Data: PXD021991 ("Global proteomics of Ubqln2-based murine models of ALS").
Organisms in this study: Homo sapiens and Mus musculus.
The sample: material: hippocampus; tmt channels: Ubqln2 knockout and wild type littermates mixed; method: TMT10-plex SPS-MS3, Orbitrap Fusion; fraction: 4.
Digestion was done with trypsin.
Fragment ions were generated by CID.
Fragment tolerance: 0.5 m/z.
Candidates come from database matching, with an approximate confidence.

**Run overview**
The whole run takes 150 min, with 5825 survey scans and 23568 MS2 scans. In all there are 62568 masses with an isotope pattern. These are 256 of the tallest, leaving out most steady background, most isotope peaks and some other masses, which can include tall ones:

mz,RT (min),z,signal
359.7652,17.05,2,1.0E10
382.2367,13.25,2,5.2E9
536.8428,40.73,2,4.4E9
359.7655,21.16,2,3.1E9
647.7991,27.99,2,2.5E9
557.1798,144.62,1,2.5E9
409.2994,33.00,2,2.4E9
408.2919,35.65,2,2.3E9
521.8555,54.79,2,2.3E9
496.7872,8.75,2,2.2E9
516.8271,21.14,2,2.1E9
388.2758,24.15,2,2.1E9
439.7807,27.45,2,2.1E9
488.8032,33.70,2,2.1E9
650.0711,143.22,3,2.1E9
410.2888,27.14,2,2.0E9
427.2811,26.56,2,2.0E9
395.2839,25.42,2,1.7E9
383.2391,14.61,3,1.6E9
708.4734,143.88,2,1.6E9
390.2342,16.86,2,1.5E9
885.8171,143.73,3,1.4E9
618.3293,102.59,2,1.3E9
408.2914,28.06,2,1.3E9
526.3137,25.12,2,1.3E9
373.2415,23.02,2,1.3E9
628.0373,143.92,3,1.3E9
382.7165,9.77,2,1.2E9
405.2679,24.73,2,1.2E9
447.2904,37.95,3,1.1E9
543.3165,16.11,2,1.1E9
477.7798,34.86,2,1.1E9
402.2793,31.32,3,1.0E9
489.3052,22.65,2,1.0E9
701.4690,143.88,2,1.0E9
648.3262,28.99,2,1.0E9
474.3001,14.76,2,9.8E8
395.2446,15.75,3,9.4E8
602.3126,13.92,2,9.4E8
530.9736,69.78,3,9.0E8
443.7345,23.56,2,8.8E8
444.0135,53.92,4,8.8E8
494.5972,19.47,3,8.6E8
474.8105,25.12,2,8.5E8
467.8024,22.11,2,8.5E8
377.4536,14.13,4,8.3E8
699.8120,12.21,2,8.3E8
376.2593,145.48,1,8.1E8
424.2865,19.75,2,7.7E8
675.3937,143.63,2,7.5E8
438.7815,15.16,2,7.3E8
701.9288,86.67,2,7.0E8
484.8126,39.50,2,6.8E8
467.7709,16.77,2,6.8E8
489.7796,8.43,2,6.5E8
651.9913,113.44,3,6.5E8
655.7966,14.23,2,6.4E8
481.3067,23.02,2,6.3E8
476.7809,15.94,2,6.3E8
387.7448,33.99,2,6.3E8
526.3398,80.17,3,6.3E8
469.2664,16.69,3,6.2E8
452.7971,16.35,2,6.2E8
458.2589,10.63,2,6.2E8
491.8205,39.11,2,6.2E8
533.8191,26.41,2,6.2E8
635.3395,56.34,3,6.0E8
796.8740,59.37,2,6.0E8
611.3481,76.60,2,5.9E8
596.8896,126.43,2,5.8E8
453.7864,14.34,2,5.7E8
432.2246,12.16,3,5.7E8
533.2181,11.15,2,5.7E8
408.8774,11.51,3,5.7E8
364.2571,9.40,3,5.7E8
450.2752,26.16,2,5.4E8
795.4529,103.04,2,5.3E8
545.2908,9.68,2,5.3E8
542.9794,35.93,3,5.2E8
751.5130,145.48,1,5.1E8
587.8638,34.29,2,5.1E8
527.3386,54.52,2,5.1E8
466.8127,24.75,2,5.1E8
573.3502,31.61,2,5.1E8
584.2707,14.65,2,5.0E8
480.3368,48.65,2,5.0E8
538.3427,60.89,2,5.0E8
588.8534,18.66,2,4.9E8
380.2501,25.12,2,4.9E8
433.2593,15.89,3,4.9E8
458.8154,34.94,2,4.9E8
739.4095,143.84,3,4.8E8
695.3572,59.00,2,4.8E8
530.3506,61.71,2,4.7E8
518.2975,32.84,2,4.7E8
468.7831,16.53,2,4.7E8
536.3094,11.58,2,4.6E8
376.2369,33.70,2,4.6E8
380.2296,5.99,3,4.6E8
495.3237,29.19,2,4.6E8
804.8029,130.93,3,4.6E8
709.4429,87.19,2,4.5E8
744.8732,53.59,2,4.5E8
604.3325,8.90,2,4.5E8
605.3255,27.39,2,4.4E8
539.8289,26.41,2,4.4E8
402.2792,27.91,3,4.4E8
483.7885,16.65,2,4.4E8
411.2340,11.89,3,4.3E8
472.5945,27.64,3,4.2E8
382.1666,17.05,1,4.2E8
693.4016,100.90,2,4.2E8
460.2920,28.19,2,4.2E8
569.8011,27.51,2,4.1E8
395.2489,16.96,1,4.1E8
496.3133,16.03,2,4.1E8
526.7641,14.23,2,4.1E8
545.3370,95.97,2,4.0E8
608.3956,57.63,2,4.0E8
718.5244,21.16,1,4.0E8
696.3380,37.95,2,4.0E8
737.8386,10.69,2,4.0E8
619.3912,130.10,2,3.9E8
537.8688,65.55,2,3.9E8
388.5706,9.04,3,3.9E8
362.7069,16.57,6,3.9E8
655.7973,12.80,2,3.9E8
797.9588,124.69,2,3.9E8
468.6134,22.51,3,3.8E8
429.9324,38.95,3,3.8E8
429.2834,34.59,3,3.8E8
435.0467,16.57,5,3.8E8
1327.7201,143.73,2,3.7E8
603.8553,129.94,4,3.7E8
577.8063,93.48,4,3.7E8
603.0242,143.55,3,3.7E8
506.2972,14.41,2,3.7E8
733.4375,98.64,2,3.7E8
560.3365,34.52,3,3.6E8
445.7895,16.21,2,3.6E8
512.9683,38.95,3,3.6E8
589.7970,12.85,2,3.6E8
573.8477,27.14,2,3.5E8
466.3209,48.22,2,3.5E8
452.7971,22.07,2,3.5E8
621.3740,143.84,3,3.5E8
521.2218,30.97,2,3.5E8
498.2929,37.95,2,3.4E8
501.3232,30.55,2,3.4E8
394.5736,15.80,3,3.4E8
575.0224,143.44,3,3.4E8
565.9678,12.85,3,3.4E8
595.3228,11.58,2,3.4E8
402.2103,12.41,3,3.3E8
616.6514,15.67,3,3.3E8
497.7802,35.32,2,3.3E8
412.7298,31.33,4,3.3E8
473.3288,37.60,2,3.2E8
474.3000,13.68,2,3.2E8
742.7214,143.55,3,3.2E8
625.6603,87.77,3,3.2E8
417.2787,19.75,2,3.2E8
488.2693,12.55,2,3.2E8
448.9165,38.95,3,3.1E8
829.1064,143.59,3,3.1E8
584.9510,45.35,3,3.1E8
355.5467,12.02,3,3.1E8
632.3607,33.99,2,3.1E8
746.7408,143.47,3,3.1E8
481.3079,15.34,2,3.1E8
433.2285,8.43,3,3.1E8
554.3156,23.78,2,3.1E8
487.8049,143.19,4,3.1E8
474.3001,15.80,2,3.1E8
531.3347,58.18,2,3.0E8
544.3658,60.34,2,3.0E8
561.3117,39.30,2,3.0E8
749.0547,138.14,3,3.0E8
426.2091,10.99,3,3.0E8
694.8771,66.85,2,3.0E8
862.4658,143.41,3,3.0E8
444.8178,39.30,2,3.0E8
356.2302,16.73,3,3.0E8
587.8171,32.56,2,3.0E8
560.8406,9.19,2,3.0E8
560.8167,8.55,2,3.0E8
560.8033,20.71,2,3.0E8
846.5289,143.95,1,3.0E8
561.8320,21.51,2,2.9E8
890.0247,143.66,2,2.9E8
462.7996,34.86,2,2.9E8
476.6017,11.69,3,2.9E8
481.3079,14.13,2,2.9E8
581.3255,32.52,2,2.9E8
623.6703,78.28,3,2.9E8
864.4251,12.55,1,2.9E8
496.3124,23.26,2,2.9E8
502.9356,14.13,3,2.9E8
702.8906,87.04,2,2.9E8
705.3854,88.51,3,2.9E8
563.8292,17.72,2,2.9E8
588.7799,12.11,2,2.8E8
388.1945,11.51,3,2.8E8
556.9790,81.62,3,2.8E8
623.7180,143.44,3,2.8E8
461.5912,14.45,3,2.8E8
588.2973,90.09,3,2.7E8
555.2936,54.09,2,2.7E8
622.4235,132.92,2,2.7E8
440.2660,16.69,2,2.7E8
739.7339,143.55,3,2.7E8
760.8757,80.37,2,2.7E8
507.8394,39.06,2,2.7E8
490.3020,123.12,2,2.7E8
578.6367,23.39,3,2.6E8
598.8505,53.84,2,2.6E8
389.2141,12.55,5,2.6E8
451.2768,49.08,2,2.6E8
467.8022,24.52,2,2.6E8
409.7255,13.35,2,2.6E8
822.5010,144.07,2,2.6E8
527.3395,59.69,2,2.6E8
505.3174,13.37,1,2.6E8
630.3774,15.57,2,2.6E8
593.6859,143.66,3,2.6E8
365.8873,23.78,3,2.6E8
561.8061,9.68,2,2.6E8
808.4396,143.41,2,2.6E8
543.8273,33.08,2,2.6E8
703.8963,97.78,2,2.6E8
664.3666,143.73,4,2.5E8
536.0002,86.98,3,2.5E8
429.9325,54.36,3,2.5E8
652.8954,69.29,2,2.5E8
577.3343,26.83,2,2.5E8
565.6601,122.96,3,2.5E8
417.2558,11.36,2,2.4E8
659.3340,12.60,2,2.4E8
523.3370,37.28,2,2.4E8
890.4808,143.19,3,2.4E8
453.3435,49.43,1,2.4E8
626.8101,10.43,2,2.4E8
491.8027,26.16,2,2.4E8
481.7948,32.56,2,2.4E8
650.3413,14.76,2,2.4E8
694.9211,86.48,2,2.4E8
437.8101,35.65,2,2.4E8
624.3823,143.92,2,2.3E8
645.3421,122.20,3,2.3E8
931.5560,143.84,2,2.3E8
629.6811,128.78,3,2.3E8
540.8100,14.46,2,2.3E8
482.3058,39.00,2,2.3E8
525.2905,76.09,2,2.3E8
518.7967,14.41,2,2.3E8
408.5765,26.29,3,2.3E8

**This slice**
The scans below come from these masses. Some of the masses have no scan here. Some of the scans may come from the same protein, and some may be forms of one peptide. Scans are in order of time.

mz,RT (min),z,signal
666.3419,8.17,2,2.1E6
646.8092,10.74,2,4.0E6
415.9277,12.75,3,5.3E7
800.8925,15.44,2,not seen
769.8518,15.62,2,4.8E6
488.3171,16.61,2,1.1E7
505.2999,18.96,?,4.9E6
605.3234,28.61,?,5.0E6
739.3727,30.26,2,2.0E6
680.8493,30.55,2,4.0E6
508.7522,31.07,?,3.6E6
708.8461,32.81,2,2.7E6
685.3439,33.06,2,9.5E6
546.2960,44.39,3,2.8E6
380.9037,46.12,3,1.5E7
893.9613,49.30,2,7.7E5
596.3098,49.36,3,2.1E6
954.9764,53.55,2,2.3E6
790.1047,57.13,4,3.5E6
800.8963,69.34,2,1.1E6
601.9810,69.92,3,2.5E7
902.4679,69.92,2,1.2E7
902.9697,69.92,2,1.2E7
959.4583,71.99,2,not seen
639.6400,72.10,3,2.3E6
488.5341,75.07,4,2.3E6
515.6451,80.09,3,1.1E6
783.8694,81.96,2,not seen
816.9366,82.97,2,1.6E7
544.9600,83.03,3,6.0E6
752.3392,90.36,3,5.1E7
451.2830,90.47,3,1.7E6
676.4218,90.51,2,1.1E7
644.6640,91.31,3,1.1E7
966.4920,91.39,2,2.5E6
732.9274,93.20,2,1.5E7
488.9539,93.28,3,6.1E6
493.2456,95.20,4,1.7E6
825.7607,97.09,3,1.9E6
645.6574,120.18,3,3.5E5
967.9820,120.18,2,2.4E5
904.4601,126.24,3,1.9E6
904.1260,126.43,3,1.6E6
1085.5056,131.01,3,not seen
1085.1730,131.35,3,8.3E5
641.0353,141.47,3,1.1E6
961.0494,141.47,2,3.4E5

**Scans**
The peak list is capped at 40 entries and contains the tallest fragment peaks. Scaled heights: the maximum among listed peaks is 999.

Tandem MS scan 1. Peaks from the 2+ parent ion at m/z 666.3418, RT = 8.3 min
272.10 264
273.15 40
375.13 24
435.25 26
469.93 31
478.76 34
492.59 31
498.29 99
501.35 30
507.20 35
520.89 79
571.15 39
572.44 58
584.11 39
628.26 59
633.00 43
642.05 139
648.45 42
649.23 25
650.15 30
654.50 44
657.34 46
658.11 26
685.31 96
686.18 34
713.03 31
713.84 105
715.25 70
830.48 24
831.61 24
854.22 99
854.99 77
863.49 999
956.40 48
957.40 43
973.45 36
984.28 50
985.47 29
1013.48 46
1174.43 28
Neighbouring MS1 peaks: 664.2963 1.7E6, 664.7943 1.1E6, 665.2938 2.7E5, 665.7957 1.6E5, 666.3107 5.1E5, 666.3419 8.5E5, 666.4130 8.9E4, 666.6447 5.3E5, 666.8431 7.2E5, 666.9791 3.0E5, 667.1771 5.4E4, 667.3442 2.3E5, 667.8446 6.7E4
Annotation: 375.13 is y3 | 501.35 is b3 | 572.44 is b4 | 657.34 is precursor-H2O²⁺ | 956.40 is y9-NH3 | 973.45 is y9
Interpretation: (tmt)-EAAAQQEAER (prob. 0.90)

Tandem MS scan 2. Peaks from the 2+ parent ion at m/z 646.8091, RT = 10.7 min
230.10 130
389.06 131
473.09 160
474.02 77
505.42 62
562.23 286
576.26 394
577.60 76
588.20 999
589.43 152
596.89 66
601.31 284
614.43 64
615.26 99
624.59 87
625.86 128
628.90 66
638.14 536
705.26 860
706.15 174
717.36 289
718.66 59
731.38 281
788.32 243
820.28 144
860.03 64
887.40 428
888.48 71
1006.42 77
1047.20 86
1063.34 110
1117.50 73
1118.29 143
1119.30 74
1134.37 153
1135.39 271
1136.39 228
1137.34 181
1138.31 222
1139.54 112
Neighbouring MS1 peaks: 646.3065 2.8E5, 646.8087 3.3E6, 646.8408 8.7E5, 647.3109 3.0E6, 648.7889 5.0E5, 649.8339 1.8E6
Annotation: 389.06 is y3-NH3 | 473.09 is b3 | 576.26 is y5 | 588.20 is b4 | 638.14 is precursor-H2O²⁺ | 705.26 is y6 | 706.15 is y6 M+1 | 717.36 is b5 | 788.32 is b6 | 820.28 is y7 | 887.40 is b7 | 888.48 is b7 M+1 | 1006.42 is y9 | 1118.29 is b9 | 1119.30 is b9 M+1
Interpretation: (tmt)-GGEDEAVC(cam)AR (prob. 0.99)

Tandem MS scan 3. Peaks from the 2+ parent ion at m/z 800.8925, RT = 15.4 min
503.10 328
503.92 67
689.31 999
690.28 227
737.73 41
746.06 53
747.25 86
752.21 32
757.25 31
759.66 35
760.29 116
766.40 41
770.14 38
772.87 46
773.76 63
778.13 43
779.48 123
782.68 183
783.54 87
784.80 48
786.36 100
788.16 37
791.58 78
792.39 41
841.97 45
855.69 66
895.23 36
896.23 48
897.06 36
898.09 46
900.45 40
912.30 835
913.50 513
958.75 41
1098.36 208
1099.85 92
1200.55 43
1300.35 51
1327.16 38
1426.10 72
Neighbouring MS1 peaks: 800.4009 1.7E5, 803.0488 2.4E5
Annotation: 503.10 is b3 | 503.92 is b3 M+1 | 689.31 is b5 | 690.28 is b5 M+1 | 746.06 is b6 | 895.23 is y9-NH3 | 900.45 is b8 | 912.30 is y9 | 913.50 is y9 M+1 | 1098.36 is y11 | 1300.35 is y13
Interpretation: (tmt)-ASDADGPGPNSEVR (prob. 0.90)

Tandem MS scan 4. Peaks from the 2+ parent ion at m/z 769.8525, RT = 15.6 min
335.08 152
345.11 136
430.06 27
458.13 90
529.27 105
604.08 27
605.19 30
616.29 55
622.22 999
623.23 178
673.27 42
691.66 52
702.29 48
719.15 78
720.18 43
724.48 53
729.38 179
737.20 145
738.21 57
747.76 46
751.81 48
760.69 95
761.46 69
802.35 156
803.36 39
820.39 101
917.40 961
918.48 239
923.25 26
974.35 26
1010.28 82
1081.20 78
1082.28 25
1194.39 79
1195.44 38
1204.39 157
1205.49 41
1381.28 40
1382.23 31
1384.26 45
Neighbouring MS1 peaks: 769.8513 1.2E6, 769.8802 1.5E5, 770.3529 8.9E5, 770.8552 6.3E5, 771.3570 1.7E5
Annotation: 335.08 is y2 | 345.11 is b1 | 430.06 is a2 | 458.13 is b2 | 529.27 is b3 | 604.08 is y5-H2O | 605.19 is y5-NH3 | 616.29 is b4 | 622.22 is y5 | 623.23 is y5 M+1 | 673.27 is b5 | 719.15 is y6-H2O | 737.20 is y6 | 738.21 is y6 M+1 | 760.69 is precursor-H2O²⁺ | 802.35 is b6 | 803.36 is b6 M+1 | 917.40 is b7 | 918.48 is b7 M+1 | 923.25 is y8 | 974.35 is b8 | 1010.28 is y9 | 1081.20 is y10 | 1082.28 is y10 M+1 | 1194.39 is y11 | 1195.44 is y11 M+1 | 1204.39 is b10 | 1205.49 is b10 M+1
Interpretation: (tmt)-DLASGEN(deam)GTEC(cam)R (prob. 0.99)

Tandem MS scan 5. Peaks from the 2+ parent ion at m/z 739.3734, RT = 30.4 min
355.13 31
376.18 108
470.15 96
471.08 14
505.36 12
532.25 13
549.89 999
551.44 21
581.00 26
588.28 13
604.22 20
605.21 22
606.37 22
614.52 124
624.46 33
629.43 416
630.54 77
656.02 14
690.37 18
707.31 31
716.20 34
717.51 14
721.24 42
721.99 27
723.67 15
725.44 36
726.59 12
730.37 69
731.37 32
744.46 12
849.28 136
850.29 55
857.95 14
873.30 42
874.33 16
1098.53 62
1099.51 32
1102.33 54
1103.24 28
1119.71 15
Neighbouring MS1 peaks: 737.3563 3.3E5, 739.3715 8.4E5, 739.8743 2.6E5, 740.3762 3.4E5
Annotation: 376.18 is y1 | 549.89 is y8²⁺ | 605.21 is b5 | 614.52 is y9²⁺ | 629.43 is y4 | 630.54 is y4 M+1 | 716.20 is b6-H2O | 730.37 is precursor-H2O²⁺ | 849.28 is b7 | 850.29 is b7 M+1 | 873.30 is y6 | 874.33 is y6 M+1 | 1098.53 is y8 | 1099.51 is y8 M+1 | 1102.33 is b10 | 1103.24 is b10 M+1
Interpretation: SYEPQEDPGVK(tmt) (prob. 0.99)

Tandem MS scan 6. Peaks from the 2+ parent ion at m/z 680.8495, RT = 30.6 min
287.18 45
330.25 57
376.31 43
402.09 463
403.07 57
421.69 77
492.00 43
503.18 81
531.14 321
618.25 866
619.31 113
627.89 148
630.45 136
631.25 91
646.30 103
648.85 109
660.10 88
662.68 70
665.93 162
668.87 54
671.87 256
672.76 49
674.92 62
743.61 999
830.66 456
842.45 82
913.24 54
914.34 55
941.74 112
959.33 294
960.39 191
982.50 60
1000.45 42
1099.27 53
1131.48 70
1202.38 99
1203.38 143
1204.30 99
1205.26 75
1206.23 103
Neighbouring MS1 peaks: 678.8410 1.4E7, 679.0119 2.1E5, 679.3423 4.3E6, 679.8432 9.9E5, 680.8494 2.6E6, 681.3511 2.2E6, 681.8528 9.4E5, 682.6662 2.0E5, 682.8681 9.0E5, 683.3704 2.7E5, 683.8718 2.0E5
Annotation: 287.18 is b1 | 402.09 is b2 | 403.07 is b2 M+1 | 503.18 is a3 | 531.14 is b3 | 618.25 is y6 | 619.31 is y6 M+1 | 671.87 is precursor-H2O²⁺ | 830.66 is y8 | 842.45 is b6 | 913.24 is b7 | 959.33 is y9 | 960.39 is y9 M+1 | 982.50 is b8-H2O | 1000.45 is b8 | 1099.27 is b9
Interpretation: (tmt)-GDEPDVASVSR (prob. 0.99)

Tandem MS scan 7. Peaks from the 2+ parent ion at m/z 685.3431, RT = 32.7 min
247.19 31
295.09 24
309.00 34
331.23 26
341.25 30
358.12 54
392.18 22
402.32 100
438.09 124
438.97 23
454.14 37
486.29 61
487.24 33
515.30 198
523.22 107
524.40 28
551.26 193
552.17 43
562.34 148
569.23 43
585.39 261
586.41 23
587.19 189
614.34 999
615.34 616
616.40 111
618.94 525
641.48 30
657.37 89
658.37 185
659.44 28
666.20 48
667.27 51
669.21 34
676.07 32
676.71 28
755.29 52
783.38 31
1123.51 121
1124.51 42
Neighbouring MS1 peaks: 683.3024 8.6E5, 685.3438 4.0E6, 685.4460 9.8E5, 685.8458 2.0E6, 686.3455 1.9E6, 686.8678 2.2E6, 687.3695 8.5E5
Annotation: 247.19 is y2 | 486.29 is b2 | 569.23 is y6-H2O | 587.19 is y6 | 658.37 is a4 | 666.20 is y7-H2O | 669.21 is b4-NH3 | 755.29 is y8 | 783.38 is b5 | 1123.51 is b9 | 1124.51 is b9 M+1
Interpretation: (tmt)-QQEAPPGGEID (prob. 0.99)

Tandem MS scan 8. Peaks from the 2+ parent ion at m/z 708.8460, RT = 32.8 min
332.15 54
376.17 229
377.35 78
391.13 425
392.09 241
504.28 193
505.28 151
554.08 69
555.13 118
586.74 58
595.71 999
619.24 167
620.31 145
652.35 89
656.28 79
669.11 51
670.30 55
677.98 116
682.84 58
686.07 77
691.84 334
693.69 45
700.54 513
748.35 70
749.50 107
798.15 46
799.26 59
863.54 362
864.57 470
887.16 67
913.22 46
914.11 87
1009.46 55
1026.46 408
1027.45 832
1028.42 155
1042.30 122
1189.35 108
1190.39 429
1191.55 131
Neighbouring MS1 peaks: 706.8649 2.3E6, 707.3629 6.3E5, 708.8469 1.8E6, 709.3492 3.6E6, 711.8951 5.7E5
Annotation: 376.17 is y1 | 377.35 is y1 M+1 | 391.13 is b3 | 504.28 is y2 | 554.08 is b4 | 595.71 is y7²⁺ | 619.24 is y3 | 669.11 is b5 | 748.35 is y4 | 798.15 is b6 | 863.54 is y5 | 913.22 is b7 | 1009.46 is y6-NH3 | 1026.46 is y6 | 1189.35 is y7
Interpretation: NLYYDEDQK(tmt) (prob. 0.99)

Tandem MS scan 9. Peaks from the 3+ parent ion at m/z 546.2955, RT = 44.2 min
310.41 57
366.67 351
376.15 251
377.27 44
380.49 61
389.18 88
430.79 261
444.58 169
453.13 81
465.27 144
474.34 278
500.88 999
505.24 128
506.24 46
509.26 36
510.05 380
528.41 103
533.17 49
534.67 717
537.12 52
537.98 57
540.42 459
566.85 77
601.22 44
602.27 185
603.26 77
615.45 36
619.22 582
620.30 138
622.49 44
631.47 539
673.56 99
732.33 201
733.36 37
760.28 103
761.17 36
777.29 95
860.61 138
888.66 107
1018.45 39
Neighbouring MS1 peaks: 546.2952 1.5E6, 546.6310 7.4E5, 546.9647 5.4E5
Annotation: 366.67 is b5²⁺ | 376.15 is y1 | 377.27 is y1 M+1 | 389.18 is y5²⁺ | 430.79 is b6²⁺ | 453.13 is y6²⁺ | 465.27 is b7-H2O²⁺ | 474.34 is b7²⁺ | 500.88 is b8-H2O²⁺ or y7-H2O²⁺ | 505.24 is y2 | 506.24 is y2 M+1 | 510.05 is y7²⁺ or b8²⁺ | 540.42 is precursor-H2O³⁺ | 602.27 is y3-NH3 or b4-NH3 | 619.22 is y3 or b4 | 631.47 is b10²⁺ | 732.33 is b5 | 733.36 is b5 M+1 | 760.28 is y5-NH3 | 761.17 is y5-NH3 M+1 | 777.29 is y5 | 860.61 is b6
Interpretation: (tmt)-SGNMIQSANEK(tmt) (prob. 0.99)

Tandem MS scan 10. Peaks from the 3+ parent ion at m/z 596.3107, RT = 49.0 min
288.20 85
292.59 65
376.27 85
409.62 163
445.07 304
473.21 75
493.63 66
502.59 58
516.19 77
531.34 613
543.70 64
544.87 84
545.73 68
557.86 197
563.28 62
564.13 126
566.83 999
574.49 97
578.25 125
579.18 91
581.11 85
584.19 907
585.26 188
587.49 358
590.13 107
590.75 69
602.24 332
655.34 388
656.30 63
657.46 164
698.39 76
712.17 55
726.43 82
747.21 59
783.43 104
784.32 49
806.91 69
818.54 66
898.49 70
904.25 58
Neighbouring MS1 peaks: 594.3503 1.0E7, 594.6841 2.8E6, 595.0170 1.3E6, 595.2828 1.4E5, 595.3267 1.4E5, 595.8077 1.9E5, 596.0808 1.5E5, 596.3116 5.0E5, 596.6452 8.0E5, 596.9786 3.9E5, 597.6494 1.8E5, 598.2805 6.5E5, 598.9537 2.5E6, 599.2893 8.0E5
Annotation: 288.20 is y2 | 292.59 is y6²⁺ | 531.34 is b3 or b9²⁺ | 557.86 is b10-H2O²⁺ | 566.83 is b10²⁺ | 584.19 is y6 | 602.24 is b11²⁺ | 655.34 is y7 | 656.30 is y7 M+1 | 726.43 is y8 | 783.43 is y9 | 784.32 is y9 M+1 | 806.91 is b16²⁺ | 818.54 is b6 | 898.49 is y10
Interpretation: (tmt)-ETASEAADGAAPAAGLR (prob. 0.99)

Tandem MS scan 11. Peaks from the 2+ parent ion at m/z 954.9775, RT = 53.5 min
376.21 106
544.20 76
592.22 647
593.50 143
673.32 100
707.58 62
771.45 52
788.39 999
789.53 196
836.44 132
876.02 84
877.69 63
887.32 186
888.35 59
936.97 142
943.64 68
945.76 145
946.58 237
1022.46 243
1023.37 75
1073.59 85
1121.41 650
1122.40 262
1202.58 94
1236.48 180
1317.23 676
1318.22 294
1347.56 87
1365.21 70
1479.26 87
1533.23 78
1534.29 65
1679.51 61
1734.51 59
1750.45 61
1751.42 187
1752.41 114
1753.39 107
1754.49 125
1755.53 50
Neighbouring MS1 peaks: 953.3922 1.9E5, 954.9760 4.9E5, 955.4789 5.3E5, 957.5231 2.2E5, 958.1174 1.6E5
Annotation: 376.21 is y1 | 544.20 is b3 | 592.22 is y3 | 673.32 is b4 | 707.58 is y4 | 771.45 is b5-NH3 | 788.39 is b5 | 789.53 is b5 M+1 | 836.44 is y5 | 887.32 is b6 | 888.35 is b6 M+1 | 945.76 is precursor-H2O²⁺ | 1022.46 is y7 | 1023.37 is y7 M+1 | 1073.59 is b8 | 1121.41 is y8 | 1122.40 is y8 M+1 | 1202.58 is b9 | 1236.48 is y9 | 1317.23 is b10 | 1318.22 is b10 M+1 | 1347.56 is y10-H2O
Interpretation: (tmt)-SLNEDVGEEDSEK(tmt) (prob. 0.99)

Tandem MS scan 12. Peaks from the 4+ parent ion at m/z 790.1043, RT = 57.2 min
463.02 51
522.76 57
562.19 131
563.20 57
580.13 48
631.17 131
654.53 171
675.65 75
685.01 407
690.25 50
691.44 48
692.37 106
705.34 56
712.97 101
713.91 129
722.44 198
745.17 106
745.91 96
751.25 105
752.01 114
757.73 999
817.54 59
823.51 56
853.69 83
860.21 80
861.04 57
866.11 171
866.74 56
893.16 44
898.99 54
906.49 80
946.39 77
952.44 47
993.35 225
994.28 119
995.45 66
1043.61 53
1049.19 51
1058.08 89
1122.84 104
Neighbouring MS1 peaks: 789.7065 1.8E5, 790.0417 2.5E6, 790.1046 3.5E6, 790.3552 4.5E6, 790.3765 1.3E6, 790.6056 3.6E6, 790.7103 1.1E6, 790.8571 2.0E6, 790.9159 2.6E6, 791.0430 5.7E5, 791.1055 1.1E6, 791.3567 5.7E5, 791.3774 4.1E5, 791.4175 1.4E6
Annotation: 463.02 is y4 | 562.19 is y5 | 563.20 is y5 M+1 | 685.01 is b16³⁺ | 690.25 is y6 | 722.44 is b17³⁺ | 853.69 is b13²⁺ | 866.11 is b21³⁺ or y15-H2O²⁺ | 906.49 is y8 or y24³⁺ | 946.39 is b15²⁺ | 993.35 is y9 | 994.28 is y9 M+1 | 1043.61 is b8 | 1058.08 is y18²⁺ | 1122.84 is y19²⁺
Interpretation: (tmt)-NPESGSIEVEHC(cam)HGEC(cam)ISDTQVC(cam)GAR (prob. 0.99)

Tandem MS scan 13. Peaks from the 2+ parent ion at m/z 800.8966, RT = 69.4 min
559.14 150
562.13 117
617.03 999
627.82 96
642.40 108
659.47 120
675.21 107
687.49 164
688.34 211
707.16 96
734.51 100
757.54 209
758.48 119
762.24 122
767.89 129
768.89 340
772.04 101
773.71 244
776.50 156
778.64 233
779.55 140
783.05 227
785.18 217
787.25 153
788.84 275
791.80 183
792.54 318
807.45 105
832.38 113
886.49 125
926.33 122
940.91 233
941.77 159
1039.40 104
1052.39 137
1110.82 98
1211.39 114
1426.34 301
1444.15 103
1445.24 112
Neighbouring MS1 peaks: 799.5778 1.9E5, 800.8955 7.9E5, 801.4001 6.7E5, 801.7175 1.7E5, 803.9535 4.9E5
Annotation: 559.14 is y5-H2O | 562.13 is b3 | 675.21 is b4 | 776.50 is b5 | 791.80 is precursor-H2O²⁺ | 926.33 is y8 | 1039.40 is y9 | 1211.39 is y11 | 1426.34 is b11
Interpretation: (tmt)-C(cam)TALTFTASEDR (prob. 0.99)

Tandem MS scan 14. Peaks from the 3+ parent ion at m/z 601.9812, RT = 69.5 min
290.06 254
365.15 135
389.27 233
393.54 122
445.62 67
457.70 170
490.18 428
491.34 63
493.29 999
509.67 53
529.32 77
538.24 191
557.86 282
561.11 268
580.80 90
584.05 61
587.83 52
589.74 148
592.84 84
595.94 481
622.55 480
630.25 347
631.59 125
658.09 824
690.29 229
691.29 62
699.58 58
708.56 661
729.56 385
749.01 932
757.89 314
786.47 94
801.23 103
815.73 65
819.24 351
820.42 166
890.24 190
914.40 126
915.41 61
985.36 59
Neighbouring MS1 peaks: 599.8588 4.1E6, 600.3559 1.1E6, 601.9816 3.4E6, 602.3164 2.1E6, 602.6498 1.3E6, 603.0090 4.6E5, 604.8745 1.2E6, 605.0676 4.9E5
Annotation: 290.06 is y2 | 365.15 is b5²⁺ | 389.27 is y3 | 445.62 is y8²⁺ | 457.70 is b7²⁺ | 490.18 is y4 | 491.34 is y4 M+1 | 493.29 is b8²⁺ | 509.67 is y9²⁺ | 529.32 is y10-H2O²⁺ | 538.24 is y10²⁺ | 557.86 is b9²⁺ | 561.11 is y5 | 587.83 is y11²⁺ | 595.94 is precursor-H2O³⁺ | 622.55 is b10²⁺ | 630.25 is b4 | 658.09 is b11²⁺ | 690.29 is y6 | 691.29 is y6 M+1 | 708.56 is b12²⁺ | 749.01 is b13-H2O²⁺ | 757.89 is b13²⁺ | 786.47 is b6 | 819.24 is y7 | 820.42 is y7 M+1 | 890.24 is y8 | 914.40 is b7 | 915.41 is b7 M+1 | 985.36 is b8
Interpretation: (tmt)-EATVVGQAEEATVDR (prob. 0.99)

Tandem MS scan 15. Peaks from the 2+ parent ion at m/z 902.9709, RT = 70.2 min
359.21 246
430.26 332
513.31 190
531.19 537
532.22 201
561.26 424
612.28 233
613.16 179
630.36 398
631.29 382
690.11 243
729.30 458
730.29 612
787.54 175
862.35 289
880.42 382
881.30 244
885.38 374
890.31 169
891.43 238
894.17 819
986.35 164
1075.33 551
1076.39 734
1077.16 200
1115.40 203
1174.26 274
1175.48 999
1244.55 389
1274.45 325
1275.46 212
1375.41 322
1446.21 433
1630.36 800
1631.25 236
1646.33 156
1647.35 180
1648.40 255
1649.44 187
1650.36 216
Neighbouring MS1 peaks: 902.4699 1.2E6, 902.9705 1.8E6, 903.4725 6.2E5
Compared with scan 14, this peptide measures about 1.01 Da heavier. Shared peaks include that scan's b4, y5, y6 and y8.
Annotation: 359.21 is b1 | 430.26 is b2 | 513.31 is b3-H2O | 531.19 is b3 | 532.22 is b3 M+1 | 561.26 is y5 | 612.28 is b4-H2O | 630.36 is b4 | 690.11 is y6 | 729.30 is b5 | 890.31 is y8 | 894.17 is precursor-H2O²⁺ | 986.35 is b8 | 1076.39 is y10 | 1115.40 is b9 | 1175.48 is y11 | 1244.55 is b10 | 1274.45 is y12 | 1275.46 is y12 M+1 | 1375.41 is y13
Interpretation: (tmt)-EATVVGQ(deam)AEEATVDR (prob. 0.85)

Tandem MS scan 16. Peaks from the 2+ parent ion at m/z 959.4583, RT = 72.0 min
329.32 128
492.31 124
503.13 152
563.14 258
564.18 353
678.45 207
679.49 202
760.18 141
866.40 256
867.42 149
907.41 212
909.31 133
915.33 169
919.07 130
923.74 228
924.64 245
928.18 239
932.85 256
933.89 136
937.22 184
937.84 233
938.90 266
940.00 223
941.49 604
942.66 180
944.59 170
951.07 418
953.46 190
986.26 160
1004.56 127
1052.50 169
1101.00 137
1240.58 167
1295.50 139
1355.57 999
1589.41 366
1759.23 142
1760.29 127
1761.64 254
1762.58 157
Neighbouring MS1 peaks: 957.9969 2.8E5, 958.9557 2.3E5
Annotation: 329.32 is b1 | 492.31 is b2 | 678.45 is y6 | 866.40 is b5 | 867.42 is b5 M+1 | 953.46 is y8 | 1052.50 is y9 | 1240.58 is b8 | 1295.50 is y11 | 1355.57 is b9
Interpretation: (tmt)-VYMNQ(deam)VC(cam)DDTVTSR (prob. 0.50); or (tmt)-VYMN(deam)QVC(cam)DDTVTSR (prob. 0.30)

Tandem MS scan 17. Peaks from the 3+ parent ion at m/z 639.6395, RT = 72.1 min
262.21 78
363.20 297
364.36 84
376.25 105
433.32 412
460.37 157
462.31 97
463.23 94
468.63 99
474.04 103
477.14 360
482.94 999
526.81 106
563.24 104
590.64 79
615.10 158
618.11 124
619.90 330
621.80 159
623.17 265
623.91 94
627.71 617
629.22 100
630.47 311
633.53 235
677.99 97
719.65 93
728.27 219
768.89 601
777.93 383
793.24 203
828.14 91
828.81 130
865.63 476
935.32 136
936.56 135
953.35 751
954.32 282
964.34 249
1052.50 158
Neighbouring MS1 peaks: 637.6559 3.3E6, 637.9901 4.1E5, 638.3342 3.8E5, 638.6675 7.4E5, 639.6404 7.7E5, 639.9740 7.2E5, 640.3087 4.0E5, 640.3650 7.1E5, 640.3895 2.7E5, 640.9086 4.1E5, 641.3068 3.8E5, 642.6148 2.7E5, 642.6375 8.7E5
Annotation: 262.21 is y2 | 363.20 is y3 | 364.36 is y3 M+1 | 433.32 is b5²⁺ | 462.31 is y4 | 477.14 is y8²⁺ | 482.94 is b6²⁺ | 526.81 is y9²⁺ | 563.24 is y5 | 590.64 is y10²⁺ | 623.17 is b3 | 677.99 is b9²⁺ | 728.27 is b10²⁺ | 768.89 is b11-H2O²⁺ | 777.93 is b11²⁺ | 793.24 is y7 | 828.81 is b12²⁺ | 865.63 is b5 | 953.35 is y8 | 954.32 is y8 M+1 | 964.34 is b6 | 1052.50 is y9
Interpretation: (tmt)-VYMNQVC(cam)DDTVTSR (prob. 0.99)

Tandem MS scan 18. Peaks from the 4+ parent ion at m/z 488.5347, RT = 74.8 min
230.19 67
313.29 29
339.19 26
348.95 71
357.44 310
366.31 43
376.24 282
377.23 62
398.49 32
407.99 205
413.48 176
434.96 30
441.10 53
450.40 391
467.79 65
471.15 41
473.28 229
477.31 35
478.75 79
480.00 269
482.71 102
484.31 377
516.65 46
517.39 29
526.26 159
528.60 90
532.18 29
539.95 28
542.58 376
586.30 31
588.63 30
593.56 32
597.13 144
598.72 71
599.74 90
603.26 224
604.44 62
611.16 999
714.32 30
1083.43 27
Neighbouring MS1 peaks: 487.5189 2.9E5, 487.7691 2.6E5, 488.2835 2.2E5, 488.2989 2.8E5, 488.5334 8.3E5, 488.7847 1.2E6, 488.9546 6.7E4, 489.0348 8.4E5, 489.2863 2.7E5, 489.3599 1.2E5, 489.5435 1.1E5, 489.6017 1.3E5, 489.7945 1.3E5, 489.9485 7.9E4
Annotation: 366.31 is y4²⁺ | 376.24 is y1 | 377.23 is y1 M+1 | 407.99 is b8³⁺ | 434.96 is y5²⁺ | 450.40 is b9³⁺ | 484.31 is precursor-H2O⁴⁺ | 517.39 is b2 | 526.26 is b11³⁺ | 539.95 is y7²⁺ | 542.58 is b7²⁺ | 603.26 is y3 | 604.44 is y3 M+1 | 611.16 is b8²⁺ | 1083.43 is b7
Interpretation: (tmt)-MRPQMPIHQNLK(tmt) (prob. 0.95)

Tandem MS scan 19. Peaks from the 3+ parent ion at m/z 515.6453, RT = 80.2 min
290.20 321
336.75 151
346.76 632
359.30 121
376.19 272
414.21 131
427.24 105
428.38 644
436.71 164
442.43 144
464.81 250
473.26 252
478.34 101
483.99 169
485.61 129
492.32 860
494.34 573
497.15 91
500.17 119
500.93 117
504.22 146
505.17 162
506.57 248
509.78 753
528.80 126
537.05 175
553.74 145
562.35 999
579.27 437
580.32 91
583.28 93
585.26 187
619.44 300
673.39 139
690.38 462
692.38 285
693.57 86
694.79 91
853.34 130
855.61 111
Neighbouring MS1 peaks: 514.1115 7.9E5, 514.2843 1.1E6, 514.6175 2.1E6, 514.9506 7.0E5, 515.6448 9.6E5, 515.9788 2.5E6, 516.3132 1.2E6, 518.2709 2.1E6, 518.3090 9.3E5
Annotation: 290.20 is b3²⁺ | 346.76 is b4²⁺ | 376.19 is y1 | 414.21 is a2 | 427.24 is y5²⁺ | 428.38 is b5²⁺ | 442.43 is b2 | 492.32 is b6²⁺ | 505.17 is y2 | 509.78 is precursor-H2O³⁺ | 562.35 is y3 | 579.27 is b3 | 580.32 is b3 M+1 | 585.26 is b8²⁺ | 690.38 is y4 | 692.38 is b4 | 693.57 is b4 M+1 | 853.34 is y5 | 855.61 is b5
Interpretation: (tmt)-VLHLYQGEK(tmt) (prob. 0.99)

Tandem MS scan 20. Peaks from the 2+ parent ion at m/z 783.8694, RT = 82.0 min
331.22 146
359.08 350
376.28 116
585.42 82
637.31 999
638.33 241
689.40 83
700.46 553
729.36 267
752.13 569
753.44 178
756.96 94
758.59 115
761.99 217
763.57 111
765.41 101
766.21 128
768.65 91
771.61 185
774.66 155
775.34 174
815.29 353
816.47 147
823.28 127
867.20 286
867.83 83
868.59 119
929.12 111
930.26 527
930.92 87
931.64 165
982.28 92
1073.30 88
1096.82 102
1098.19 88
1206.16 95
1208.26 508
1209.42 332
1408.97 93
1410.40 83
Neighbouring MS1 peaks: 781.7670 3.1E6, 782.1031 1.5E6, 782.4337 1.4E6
Annotation: 331.22 is a1 | 359.08 is b1 | 585.42 is b3 | 637.31 is y4 | 638.33 is y4 M+1 | 700.46 is b4 | 752.13 is y5 | 774.66 is precursor-H2O²⁺ | 815.29 is b5 | 816.47 is b5 M+1 | 867.20 is y6 | 930.26 is b6 | 982.28 is y7 | 1208.26 is y9 | 1209.42 is y9 M+1
Interpretation: (tmt)-EPEDN(deam)DYLWR (prob. 0.99)

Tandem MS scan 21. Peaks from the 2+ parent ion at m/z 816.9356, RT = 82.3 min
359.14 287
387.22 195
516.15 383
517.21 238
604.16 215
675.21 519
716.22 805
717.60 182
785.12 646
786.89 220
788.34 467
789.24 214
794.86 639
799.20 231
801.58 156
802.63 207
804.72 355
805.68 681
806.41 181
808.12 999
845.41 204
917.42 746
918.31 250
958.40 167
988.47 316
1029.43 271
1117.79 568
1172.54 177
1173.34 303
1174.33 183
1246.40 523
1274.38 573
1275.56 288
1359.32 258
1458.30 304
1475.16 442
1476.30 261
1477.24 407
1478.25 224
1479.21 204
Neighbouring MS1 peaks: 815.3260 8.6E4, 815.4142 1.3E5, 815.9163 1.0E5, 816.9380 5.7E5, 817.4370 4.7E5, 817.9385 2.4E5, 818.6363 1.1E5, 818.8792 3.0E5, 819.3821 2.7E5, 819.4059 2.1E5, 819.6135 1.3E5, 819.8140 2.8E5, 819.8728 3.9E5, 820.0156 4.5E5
Annotation: 359.14 is b1 | 387.22 is y3 | 516.15 is y4 | 604.16 is b4 | 675.21 is b5 | 716.22 is y6 | 788.34 is b6 | 789.24 is b6 M+1 | 808.12 is precursor-H2O²⁺ | 845.41 is y7 | 917.42 is b7 | 918.31 is b7 M+1 | 958.40 is y8 | 988.47 is b8 | 1029.43 is y9 | 1173.34 is y11 | 1174.33 is y11 M+1 | 1246.40 is b10 | 1274.38 is y12 | 1275.56 is y12 M+1 | 1359.32 is b11
Interpretation: (tmt)-ETGSAIEAEELVR (prob. 0.99)

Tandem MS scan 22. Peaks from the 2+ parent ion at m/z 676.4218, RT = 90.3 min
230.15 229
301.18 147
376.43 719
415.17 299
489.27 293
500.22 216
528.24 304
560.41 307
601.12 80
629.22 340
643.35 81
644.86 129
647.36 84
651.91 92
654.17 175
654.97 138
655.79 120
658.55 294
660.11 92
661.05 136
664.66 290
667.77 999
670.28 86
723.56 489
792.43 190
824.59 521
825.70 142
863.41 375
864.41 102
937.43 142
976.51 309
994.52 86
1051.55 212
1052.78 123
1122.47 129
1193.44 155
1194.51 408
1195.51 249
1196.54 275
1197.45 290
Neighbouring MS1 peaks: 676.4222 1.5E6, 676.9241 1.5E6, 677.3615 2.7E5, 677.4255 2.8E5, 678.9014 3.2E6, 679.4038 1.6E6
Annotation: 301.18 is b1 | 415.17 is b2 | 489.27 is y2 | 500.22 is a3 | 528.24 is b3 | 560.41 is y3 | 629.22 is b4 | 667.77 is precursor-H2O²⁺ | 723.56 is y4 | 792.43 is b5 | 824.59 is y5 | 825.70 is y5 M+1 | 863.41 is b6 | 864.41 is b6 M+1 | 937.43 is y6 | 976.51 is b7 | 1051.55 is y7
Interpretation: (tmt)-ANLTYAIK(tmt) (prob. 0.99)

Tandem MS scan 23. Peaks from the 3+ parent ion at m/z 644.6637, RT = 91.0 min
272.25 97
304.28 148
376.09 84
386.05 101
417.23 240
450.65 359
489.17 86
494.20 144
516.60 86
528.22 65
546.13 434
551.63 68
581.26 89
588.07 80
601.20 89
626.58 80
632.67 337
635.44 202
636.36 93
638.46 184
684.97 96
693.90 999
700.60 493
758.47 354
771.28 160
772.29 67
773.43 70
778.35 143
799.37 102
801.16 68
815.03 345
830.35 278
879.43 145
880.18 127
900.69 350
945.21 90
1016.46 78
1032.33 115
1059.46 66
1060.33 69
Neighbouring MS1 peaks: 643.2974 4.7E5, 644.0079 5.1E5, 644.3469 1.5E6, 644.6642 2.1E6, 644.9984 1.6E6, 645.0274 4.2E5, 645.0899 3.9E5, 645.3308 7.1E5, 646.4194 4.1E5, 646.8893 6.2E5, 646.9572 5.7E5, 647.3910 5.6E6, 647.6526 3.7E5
Annotation: 304.28 is y2 | 417.23 is y3 | 450.65 is b6²⁺ | 494.20 is b7²⁺ | 516.60 is y9²⁺ | 528.22 is y4-H2O | 546.13 is y4 | 551.63 is b8²⁺ | 581.26 is y10²⁺ | 601.20 is b3 | 635.44 is b10-H2O²⁺ | 684.97 is b11-H2O²⁺ | 693.90 is b11²⁺ | 758.47 is b12²⁺ | 771.28 is b5 | 772.29 is b5 M+1 | 773.43 is y6 | 778.35 is y14-H2O²⁺ | 815.03 is b13²⁺ | 830.35 is y7 | 879.43 is b14²⁺ | 945.21 is y8 | 1032.33 is y9
Interpretation: (tmt)-ELEVAESDGQVELER (prob. 0.99)

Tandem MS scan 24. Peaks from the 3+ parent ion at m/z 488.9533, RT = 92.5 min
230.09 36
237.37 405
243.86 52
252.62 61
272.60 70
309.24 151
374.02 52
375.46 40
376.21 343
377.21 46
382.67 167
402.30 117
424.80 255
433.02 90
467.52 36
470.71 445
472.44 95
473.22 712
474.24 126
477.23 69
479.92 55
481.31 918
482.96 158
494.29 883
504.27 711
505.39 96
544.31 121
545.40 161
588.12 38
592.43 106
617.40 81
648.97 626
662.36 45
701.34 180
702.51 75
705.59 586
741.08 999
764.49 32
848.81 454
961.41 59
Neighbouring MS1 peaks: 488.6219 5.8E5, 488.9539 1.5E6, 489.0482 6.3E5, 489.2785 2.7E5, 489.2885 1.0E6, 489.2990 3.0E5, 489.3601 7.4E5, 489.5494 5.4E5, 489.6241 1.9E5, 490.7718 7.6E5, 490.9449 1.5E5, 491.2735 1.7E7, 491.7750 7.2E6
Annotation: 252.62 is y2²⁺ | 309.24 is y3²⁺ | 376.21 is y1 | 377.21 is y1 M+1 | 382.67 is y4²⁺ | 424.80 is b5²⁺ | 472.44 is b6-H2O²⁺ | 473.22 is b2 | 474.24 is b2 M+1 | 481.31 is b6²⁺ | 482.96 is precursor-H2O³⁺ | 504.27 is y2 | 505.39 is y2 M+1 | 545.40 is b7²⁺ | 588.12 is b3 | 617.40 is y3 | 701.34 is b4 | 702.51 is b4 M+1 | 764.49 is y4 | 961.41 is b6
Interpretation: (tmt)-DQDIFIQK(tmt) (prob. 0.99)

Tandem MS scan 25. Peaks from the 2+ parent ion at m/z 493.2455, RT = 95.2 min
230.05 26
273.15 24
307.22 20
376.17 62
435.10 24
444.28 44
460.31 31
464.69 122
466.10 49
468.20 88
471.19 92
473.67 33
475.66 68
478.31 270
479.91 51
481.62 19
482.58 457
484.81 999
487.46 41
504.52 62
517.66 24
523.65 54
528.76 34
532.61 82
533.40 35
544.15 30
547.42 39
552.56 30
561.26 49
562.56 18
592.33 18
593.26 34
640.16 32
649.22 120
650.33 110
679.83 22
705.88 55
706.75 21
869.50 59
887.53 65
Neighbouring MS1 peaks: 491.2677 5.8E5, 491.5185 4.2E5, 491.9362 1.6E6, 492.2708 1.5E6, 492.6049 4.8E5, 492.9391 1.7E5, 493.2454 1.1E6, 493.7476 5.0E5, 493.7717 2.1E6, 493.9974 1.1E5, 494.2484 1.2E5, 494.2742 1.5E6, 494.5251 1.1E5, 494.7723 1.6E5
Annotation: none
Interpretation: no confident match

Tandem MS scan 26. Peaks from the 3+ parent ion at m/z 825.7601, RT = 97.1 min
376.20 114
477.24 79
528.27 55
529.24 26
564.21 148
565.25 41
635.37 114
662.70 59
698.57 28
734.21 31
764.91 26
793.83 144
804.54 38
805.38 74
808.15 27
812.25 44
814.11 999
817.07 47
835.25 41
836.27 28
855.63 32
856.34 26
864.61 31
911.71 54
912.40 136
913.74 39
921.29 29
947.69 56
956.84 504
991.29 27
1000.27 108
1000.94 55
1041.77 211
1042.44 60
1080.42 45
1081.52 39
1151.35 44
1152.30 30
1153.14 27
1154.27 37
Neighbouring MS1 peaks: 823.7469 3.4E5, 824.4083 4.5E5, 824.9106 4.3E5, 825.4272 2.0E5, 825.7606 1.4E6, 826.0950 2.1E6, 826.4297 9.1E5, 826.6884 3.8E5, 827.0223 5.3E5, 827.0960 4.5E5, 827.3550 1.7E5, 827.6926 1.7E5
Annotation: 376.20 is y1 | 477.24 is y2 | 564.21 is y3 | 565.25 is y3 M+1 | 635.37 is y4 or b5 | 662.70 is y11²⁺ | 734.21 is b6 | 956.84 is b18²⁺ | 1000.27 is b19²⁺ | 1080.42 is b9 | 1081.52 is b9 M+1 | 1151.35 is b10 | 1152.30 is b10 M+1
Interpretation: (tmt)-GSSSSVC(cam)SVASSSDISLASTK(tmt) (prob. 0.90)

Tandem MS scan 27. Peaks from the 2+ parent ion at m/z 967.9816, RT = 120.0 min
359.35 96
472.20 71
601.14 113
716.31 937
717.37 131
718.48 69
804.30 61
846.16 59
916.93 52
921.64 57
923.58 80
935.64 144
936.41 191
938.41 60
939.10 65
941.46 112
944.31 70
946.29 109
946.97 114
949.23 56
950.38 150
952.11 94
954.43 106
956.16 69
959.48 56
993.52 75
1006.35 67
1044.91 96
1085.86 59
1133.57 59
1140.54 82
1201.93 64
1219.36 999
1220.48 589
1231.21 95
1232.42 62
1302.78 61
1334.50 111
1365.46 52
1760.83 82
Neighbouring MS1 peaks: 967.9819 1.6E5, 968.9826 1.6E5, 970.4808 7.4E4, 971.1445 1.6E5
Annotation: 359.35 is b1 | 472.20 is b2 | 601.14 is b3 | 716.31 is b4 | 717.37 is b4 M+1 | 846.16 is y8 | 993.52 is y9 | 1219.36 is y11 | 1220.48 is y11 M+1 | 1302.78 is b10 | 1334.50 is y12 | 1760.83 is b14
Interpretation: (tmt)-ELEDPEFAAAETLDR (prob. 0.99)

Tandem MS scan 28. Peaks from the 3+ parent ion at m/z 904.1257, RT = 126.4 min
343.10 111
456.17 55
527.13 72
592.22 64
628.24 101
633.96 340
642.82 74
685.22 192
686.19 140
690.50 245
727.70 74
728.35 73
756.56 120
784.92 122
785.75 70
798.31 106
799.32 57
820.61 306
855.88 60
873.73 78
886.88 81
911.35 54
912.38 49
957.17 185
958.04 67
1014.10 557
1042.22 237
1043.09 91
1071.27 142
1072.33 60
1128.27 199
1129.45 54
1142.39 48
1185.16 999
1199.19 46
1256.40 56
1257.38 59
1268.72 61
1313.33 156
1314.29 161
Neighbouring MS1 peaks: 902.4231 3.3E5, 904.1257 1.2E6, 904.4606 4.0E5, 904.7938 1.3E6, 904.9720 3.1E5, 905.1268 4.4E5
Annotation: 343.10 is y3 | 456.17 is y4 | 592.22 is b8²⁺ | 628.24 is y6 | 642.82 is b9²⁺ | 685.22 is y7 | 727.70 is b11²⁺ | 756.56 is b12²⁺ | 784.92 is b13²⁺ | 798.31 is y8 | 799.32 is y8 M+1 | 820.61 is b14²⁺ | 911.35 is y9 | 957.17 is b16²⁺ | 1042.22 is b18²⁺ | 1071.27 is y10 | 1072.33 is y10 M+1 | 1128.27 is b20²⁺ | 1142.39 is y11 | 1268.72 is b23²⁺
Interpretation: (tmt)-NNQHTVEMTLGGGAC(cam)IIGGDLPAR (prob. 0.99)

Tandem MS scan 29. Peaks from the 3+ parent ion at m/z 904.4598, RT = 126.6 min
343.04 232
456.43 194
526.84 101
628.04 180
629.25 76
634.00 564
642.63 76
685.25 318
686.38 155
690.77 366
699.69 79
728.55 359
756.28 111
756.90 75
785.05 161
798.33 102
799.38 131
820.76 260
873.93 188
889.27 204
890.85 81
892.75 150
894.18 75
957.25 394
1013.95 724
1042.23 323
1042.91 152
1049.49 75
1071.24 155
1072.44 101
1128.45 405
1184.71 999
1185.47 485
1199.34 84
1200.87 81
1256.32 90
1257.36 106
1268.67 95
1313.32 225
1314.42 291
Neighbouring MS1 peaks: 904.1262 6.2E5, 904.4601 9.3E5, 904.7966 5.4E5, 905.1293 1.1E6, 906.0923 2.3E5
Annotation: 343.04 is y3 | 456.43 is y9²⁺ or y4 | 526.84 is b7²⁺ | 628.04 is y6 | 642.63 is b9²⁺ | 685.25 is y7 | 686.38 is y7 M+1 | 699.69 is b10²⁺ | 756.28 is b12²⁺ | 785.05 is b13²⁺ | 798.33 is y8 | 820.76 is b14²⁺ or y17-H2O²⁺ | 957.25 is b16²⁺ | 1013.95 is b17²⁺ | 1042.23 is b18²⁺ | 1071.24 is y10 | 1072.44 is y10 M+1 | 1128.45 is b20²⁺ | 1184.71 is b21²⁺ | 1199.34 is y12 | 1256.32 is y13 | 1268.67 is b23²⁺ | 1313.32 is y14
Interpretation: (tmt)-NNQHTVEMTLGGGAC(cam)IIGGDLPAR with an M+1 precursor (prob. 0.98)

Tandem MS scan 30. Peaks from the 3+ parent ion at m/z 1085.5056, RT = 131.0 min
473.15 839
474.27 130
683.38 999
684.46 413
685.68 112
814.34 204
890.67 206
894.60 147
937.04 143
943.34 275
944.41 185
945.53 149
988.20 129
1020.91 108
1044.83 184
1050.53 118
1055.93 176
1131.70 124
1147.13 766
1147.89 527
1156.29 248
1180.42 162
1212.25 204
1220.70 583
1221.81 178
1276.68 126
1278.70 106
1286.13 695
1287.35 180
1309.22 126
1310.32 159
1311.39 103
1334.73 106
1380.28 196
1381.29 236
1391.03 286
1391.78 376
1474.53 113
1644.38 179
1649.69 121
Annotation: 473.15 is y2 | 474.27 is y2 M+1 | 683.38 is y4 | 684.46 is y4 M+1 | 814.34 is y5 | 890.67 is b14²⁺ | 943.34 is y6 | 944.41 is y6 M+1 | 1055.93 is b17²⁺ | 1147.13 is b19-H2O²⁺ | 1156.29 is b19²⁺ | 1180.42 is b8 | 1220.70 is b20²⁺ | 1286.13 is b21²⁺ | 1309.22 is b9 | 1334.73 is b22²⁺ | 1380.28 is b10 | 1391.03 is b23²⁺ | 1474.53 is y11
Interpretation: (tmt)-EEEEDSTMEAGDQVSEDTVEMPLPK(tmt) with an M+1 precursor (prob. 0.90)

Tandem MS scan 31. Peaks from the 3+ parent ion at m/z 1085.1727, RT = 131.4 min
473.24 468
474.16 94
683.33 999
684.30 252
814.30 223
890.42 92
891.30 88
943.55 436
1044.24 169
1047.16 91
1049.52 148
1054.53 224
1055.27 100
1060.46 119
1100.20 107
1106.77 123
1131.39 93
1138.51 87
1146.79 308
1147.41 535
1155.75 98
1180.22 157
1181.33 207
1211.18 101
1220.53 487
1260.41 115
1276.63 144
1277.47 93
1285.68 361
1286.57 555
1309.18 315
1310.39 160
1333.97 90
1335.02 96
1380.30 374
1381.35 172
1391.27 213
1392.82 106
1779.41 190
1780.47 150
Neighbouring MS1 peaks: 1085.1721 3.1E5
Annotation: 473.24 is y2 | 474.16 is y2 M+1 | 683.33 is y4 | 684.30 is y4 M+1 | 814.30 is y5 | 890.42 is b14²⁺ | 943.55 is y6 | 1106.77 is b18²⁺ | 1146.79 is b19-H2O²⁺ | 1155.75 is b19²⁺ | 1180.22 is b8 | 1220.53 is b20²⁺ | 1285.68 is b21²⁺ | 1309.18 is b9 | 1335.02 is b22²⁺ | 1380.30 is b10 | 1381.35 is b10 M+1 | 1391.27 is b23²⁺ | 1779.41 is b14 | 1780.47 is b14 M+1
Interpretation: (tmt)-EEEEDSTMEAGDQVSEDTVEMPLPK(tmt) (prob. 0.90)

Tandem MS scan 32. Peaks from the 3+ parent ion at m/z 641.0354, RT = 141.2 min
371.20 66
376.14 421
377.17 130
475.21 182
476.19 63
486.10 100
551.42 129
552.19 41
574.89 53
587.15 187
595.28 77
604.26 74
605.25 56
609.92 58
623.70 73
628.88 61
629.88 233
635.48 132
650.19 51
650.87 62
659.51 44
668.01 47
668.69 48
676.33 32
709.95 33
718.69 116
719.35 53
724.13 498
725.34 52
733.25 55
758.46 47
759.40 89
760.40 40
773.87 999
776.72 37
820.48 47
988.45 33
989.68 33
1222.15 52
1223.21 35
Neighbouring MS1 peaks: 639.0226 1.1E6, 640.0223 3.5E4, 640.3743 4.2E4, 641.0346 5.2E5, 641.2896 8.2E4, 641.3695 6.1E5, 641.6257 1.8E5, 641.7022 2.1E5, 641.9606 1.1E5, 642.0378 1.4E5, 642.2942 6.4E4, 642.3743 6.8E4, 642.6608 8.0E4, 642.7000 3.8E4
Annotation: 376.14 is y1 | 377.17 is y1 M+1 | 475.21 is y2 | 476.19 is y2 M+1 | 486.10 is b7-H2O²⁺ or b7-NH3²⁺ | 551.42 is b8²⁺ | 604.26 is y3 | 650.19 is b10-H2O²⁺ | 724.13 is b11²⁺ | 733.25 is y4 | 759.40 is b5 | 760.40 is b5 M+1 | 773.87 is b12²⁺ | 820.48 is y5 | 988.45 is b7
Interpretation: (tmt)-EISSLTQLSEEVK(tmt) (prob. 0.99)

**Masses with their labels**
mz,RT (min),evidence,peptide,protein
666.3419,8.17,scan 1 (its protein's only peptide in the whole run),(tmt)-EAAAQQEAER,Tbc1d20 (rests on one peptide)
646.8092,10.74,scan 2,(tmt)-GGEDEAVC(cam)AR,Map1s
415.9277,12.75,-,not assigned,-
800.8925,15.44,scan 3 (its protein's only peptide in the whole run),(tmt)-ASDADGPGPNSEVR,Dchs1 (rests on one peptide)
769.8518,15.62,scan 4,(tmt)-DLASGEN(deam)GTEC(cam)R,Cspg5
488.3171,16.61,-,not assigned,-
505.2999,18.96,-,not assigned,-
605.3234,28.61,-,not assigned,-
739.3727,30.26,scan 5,SYEPQEDPGVK(tmt),Taldo1
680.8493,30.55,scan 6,(tmt)-GDEPDVASVSR,Efl1
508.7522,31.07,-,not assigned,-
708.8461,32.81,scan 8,NLYYDEDQK(tmt),Ca4
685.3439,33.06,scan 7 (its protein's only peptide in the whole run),(tmt)-QQEAPPGGEID,Pcyt2 (rests on one peptide)
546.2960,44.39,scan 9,(tmt)-SGNMIQSANEK(tmt),Clasp1
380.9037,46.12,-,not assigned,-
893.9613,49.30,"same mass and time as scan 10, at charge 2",(tmt)-ETASEAADGAAPAAGLR,Tpr
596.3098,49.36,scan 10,(tmt)-ETASEAADGAAPAAGLR,Tpr
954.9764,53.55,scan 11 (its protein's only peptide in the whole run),(tmt)-SLNEDVGEEDSEK(tmt),Rgs12 (rests on one peptide)
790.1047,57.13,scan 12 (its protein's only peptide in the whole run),(tmt)-NPESGSIEVEHC(cam)HGEC(cam)ISDTQVC(cam)GAR,Wdr54 (rests on one peptide)
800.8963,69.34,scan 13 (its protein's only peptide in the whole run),(tmt)-C(cam)TALTFTASEDR,Wdr4 (rests on one peptide)
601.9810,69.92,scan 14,(tmt)-EATVVGQAEEATVDR,Akap5
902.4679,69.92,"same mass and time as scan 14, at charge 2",(tmt)-EATVVGQAEEATVDR,Akap5
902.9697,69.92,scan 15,(tmt)-EATVVGQ(deam)AEEATVDR,Akap5
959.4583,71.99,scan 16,(tmt)-VYMNQ(deam)VC(cam)DDTVTSR (only a guess),"Armcx3, if the peptide is right"
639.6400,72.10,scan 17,(tmt)-VYMNQVC(cam)DDTVTSR,Armcx3
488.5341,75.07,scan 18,(tmt)-MRPQMPIHQNLK(tmt),Mtmr1
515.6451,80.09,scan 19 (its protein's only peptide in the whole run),(tmt)-VLHLYQGEK(tmt),Fam120b (rests on one peptide)
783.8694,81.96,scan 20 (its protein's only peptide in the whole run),(tmt)-EPEDN(deam)DYLWR,Slc4a4 (rests on one peptide)
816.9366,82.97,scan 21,(tmt)-ETGSAIEAEELVR,Cspg5
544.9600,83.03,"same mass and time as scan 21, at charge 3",(tmt)-ETGSAIEAEELVR,Cspg5
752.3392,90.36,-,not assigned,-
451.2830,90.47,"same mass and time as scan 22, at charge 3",(tmt)-ANLTYAIK(tmt),Eif2b1
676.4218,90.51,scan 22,(tmt)-ANLTYAIK(tmt),Eif2b1
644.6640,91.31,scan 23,(tmt)-ELEVAESDGQVELER,Cdc37
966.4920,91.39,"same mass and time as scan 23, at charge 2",(tmt)-ELEVAESDGQVELER,Cdc37
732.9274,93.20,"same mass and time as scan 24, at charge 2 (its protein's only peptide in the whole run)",(tmt)-DQDIFIQK(tmt),Blvra (rests on one peptide)
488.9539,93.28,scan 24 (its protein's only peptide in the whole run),(tmt)-DQDIFIQK(tmt),Blvra (rests on one peptide)
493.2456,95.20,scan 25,not assigned,-
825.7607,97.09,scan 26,(tmt)-GSSSSVC(cam)SVASSSDISLASTK(tmt),Hectd1
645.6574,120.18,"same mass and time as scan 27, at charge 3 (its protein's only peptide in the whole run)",(tmt)-ELEDPEFAAAETLDR,Spats2 (rests on one peptide)
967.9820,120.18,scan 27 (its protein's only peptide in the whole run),(tmt)-ELEDPEFAAAETLDR,Spats2 (rests on one peptide)
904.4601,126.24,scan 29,(tmt)-NNQHTVEMTLGGGAC(cam)IIGGDLPAR with an M+1 precursor,Ca4
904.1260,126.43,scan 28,(tmt)-NNQHTVEMTLGGGAC(cam)IIGGDLPAR,Ca4
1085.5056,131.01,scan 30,(tmt)-EEEEDSTMEAGDQVSEDTVEMPLPK(tmt) with an M+1 precursor,Tpr
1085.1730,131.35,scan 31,(tmt)-EEEEDSTMEAGDQVSEDTVEMPLPK(tmt),Tpr
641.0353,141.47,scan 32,(tmt)-EISSLTQLSEEVK(tmt),Golgb1
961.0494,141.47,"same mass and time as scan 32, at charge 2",(tmt)-EISSLTQLSEEVK(tmt),Golgb1

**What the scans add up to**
- Scans 4 and 21: 2 peptides of Chondroitin sulfate proteoglycan 5 (Cspg5, Q71M36). These scans cover residues 35-47 and 349-360 of its 566 residues.
- Scans 8, 28 and 29: 2 peptides of Carbonic anhydrase 4 (Ca4, Q64444). These scans cover residues 84-107 and 248-256 of its 305 residues.
- Scans 10, 30 and 31: 2 peptides of Nucleoprotein TPR (Tpr, F6ZDS4). These scans cover residues 37-53 and 1903-1927 of its 2431 residues.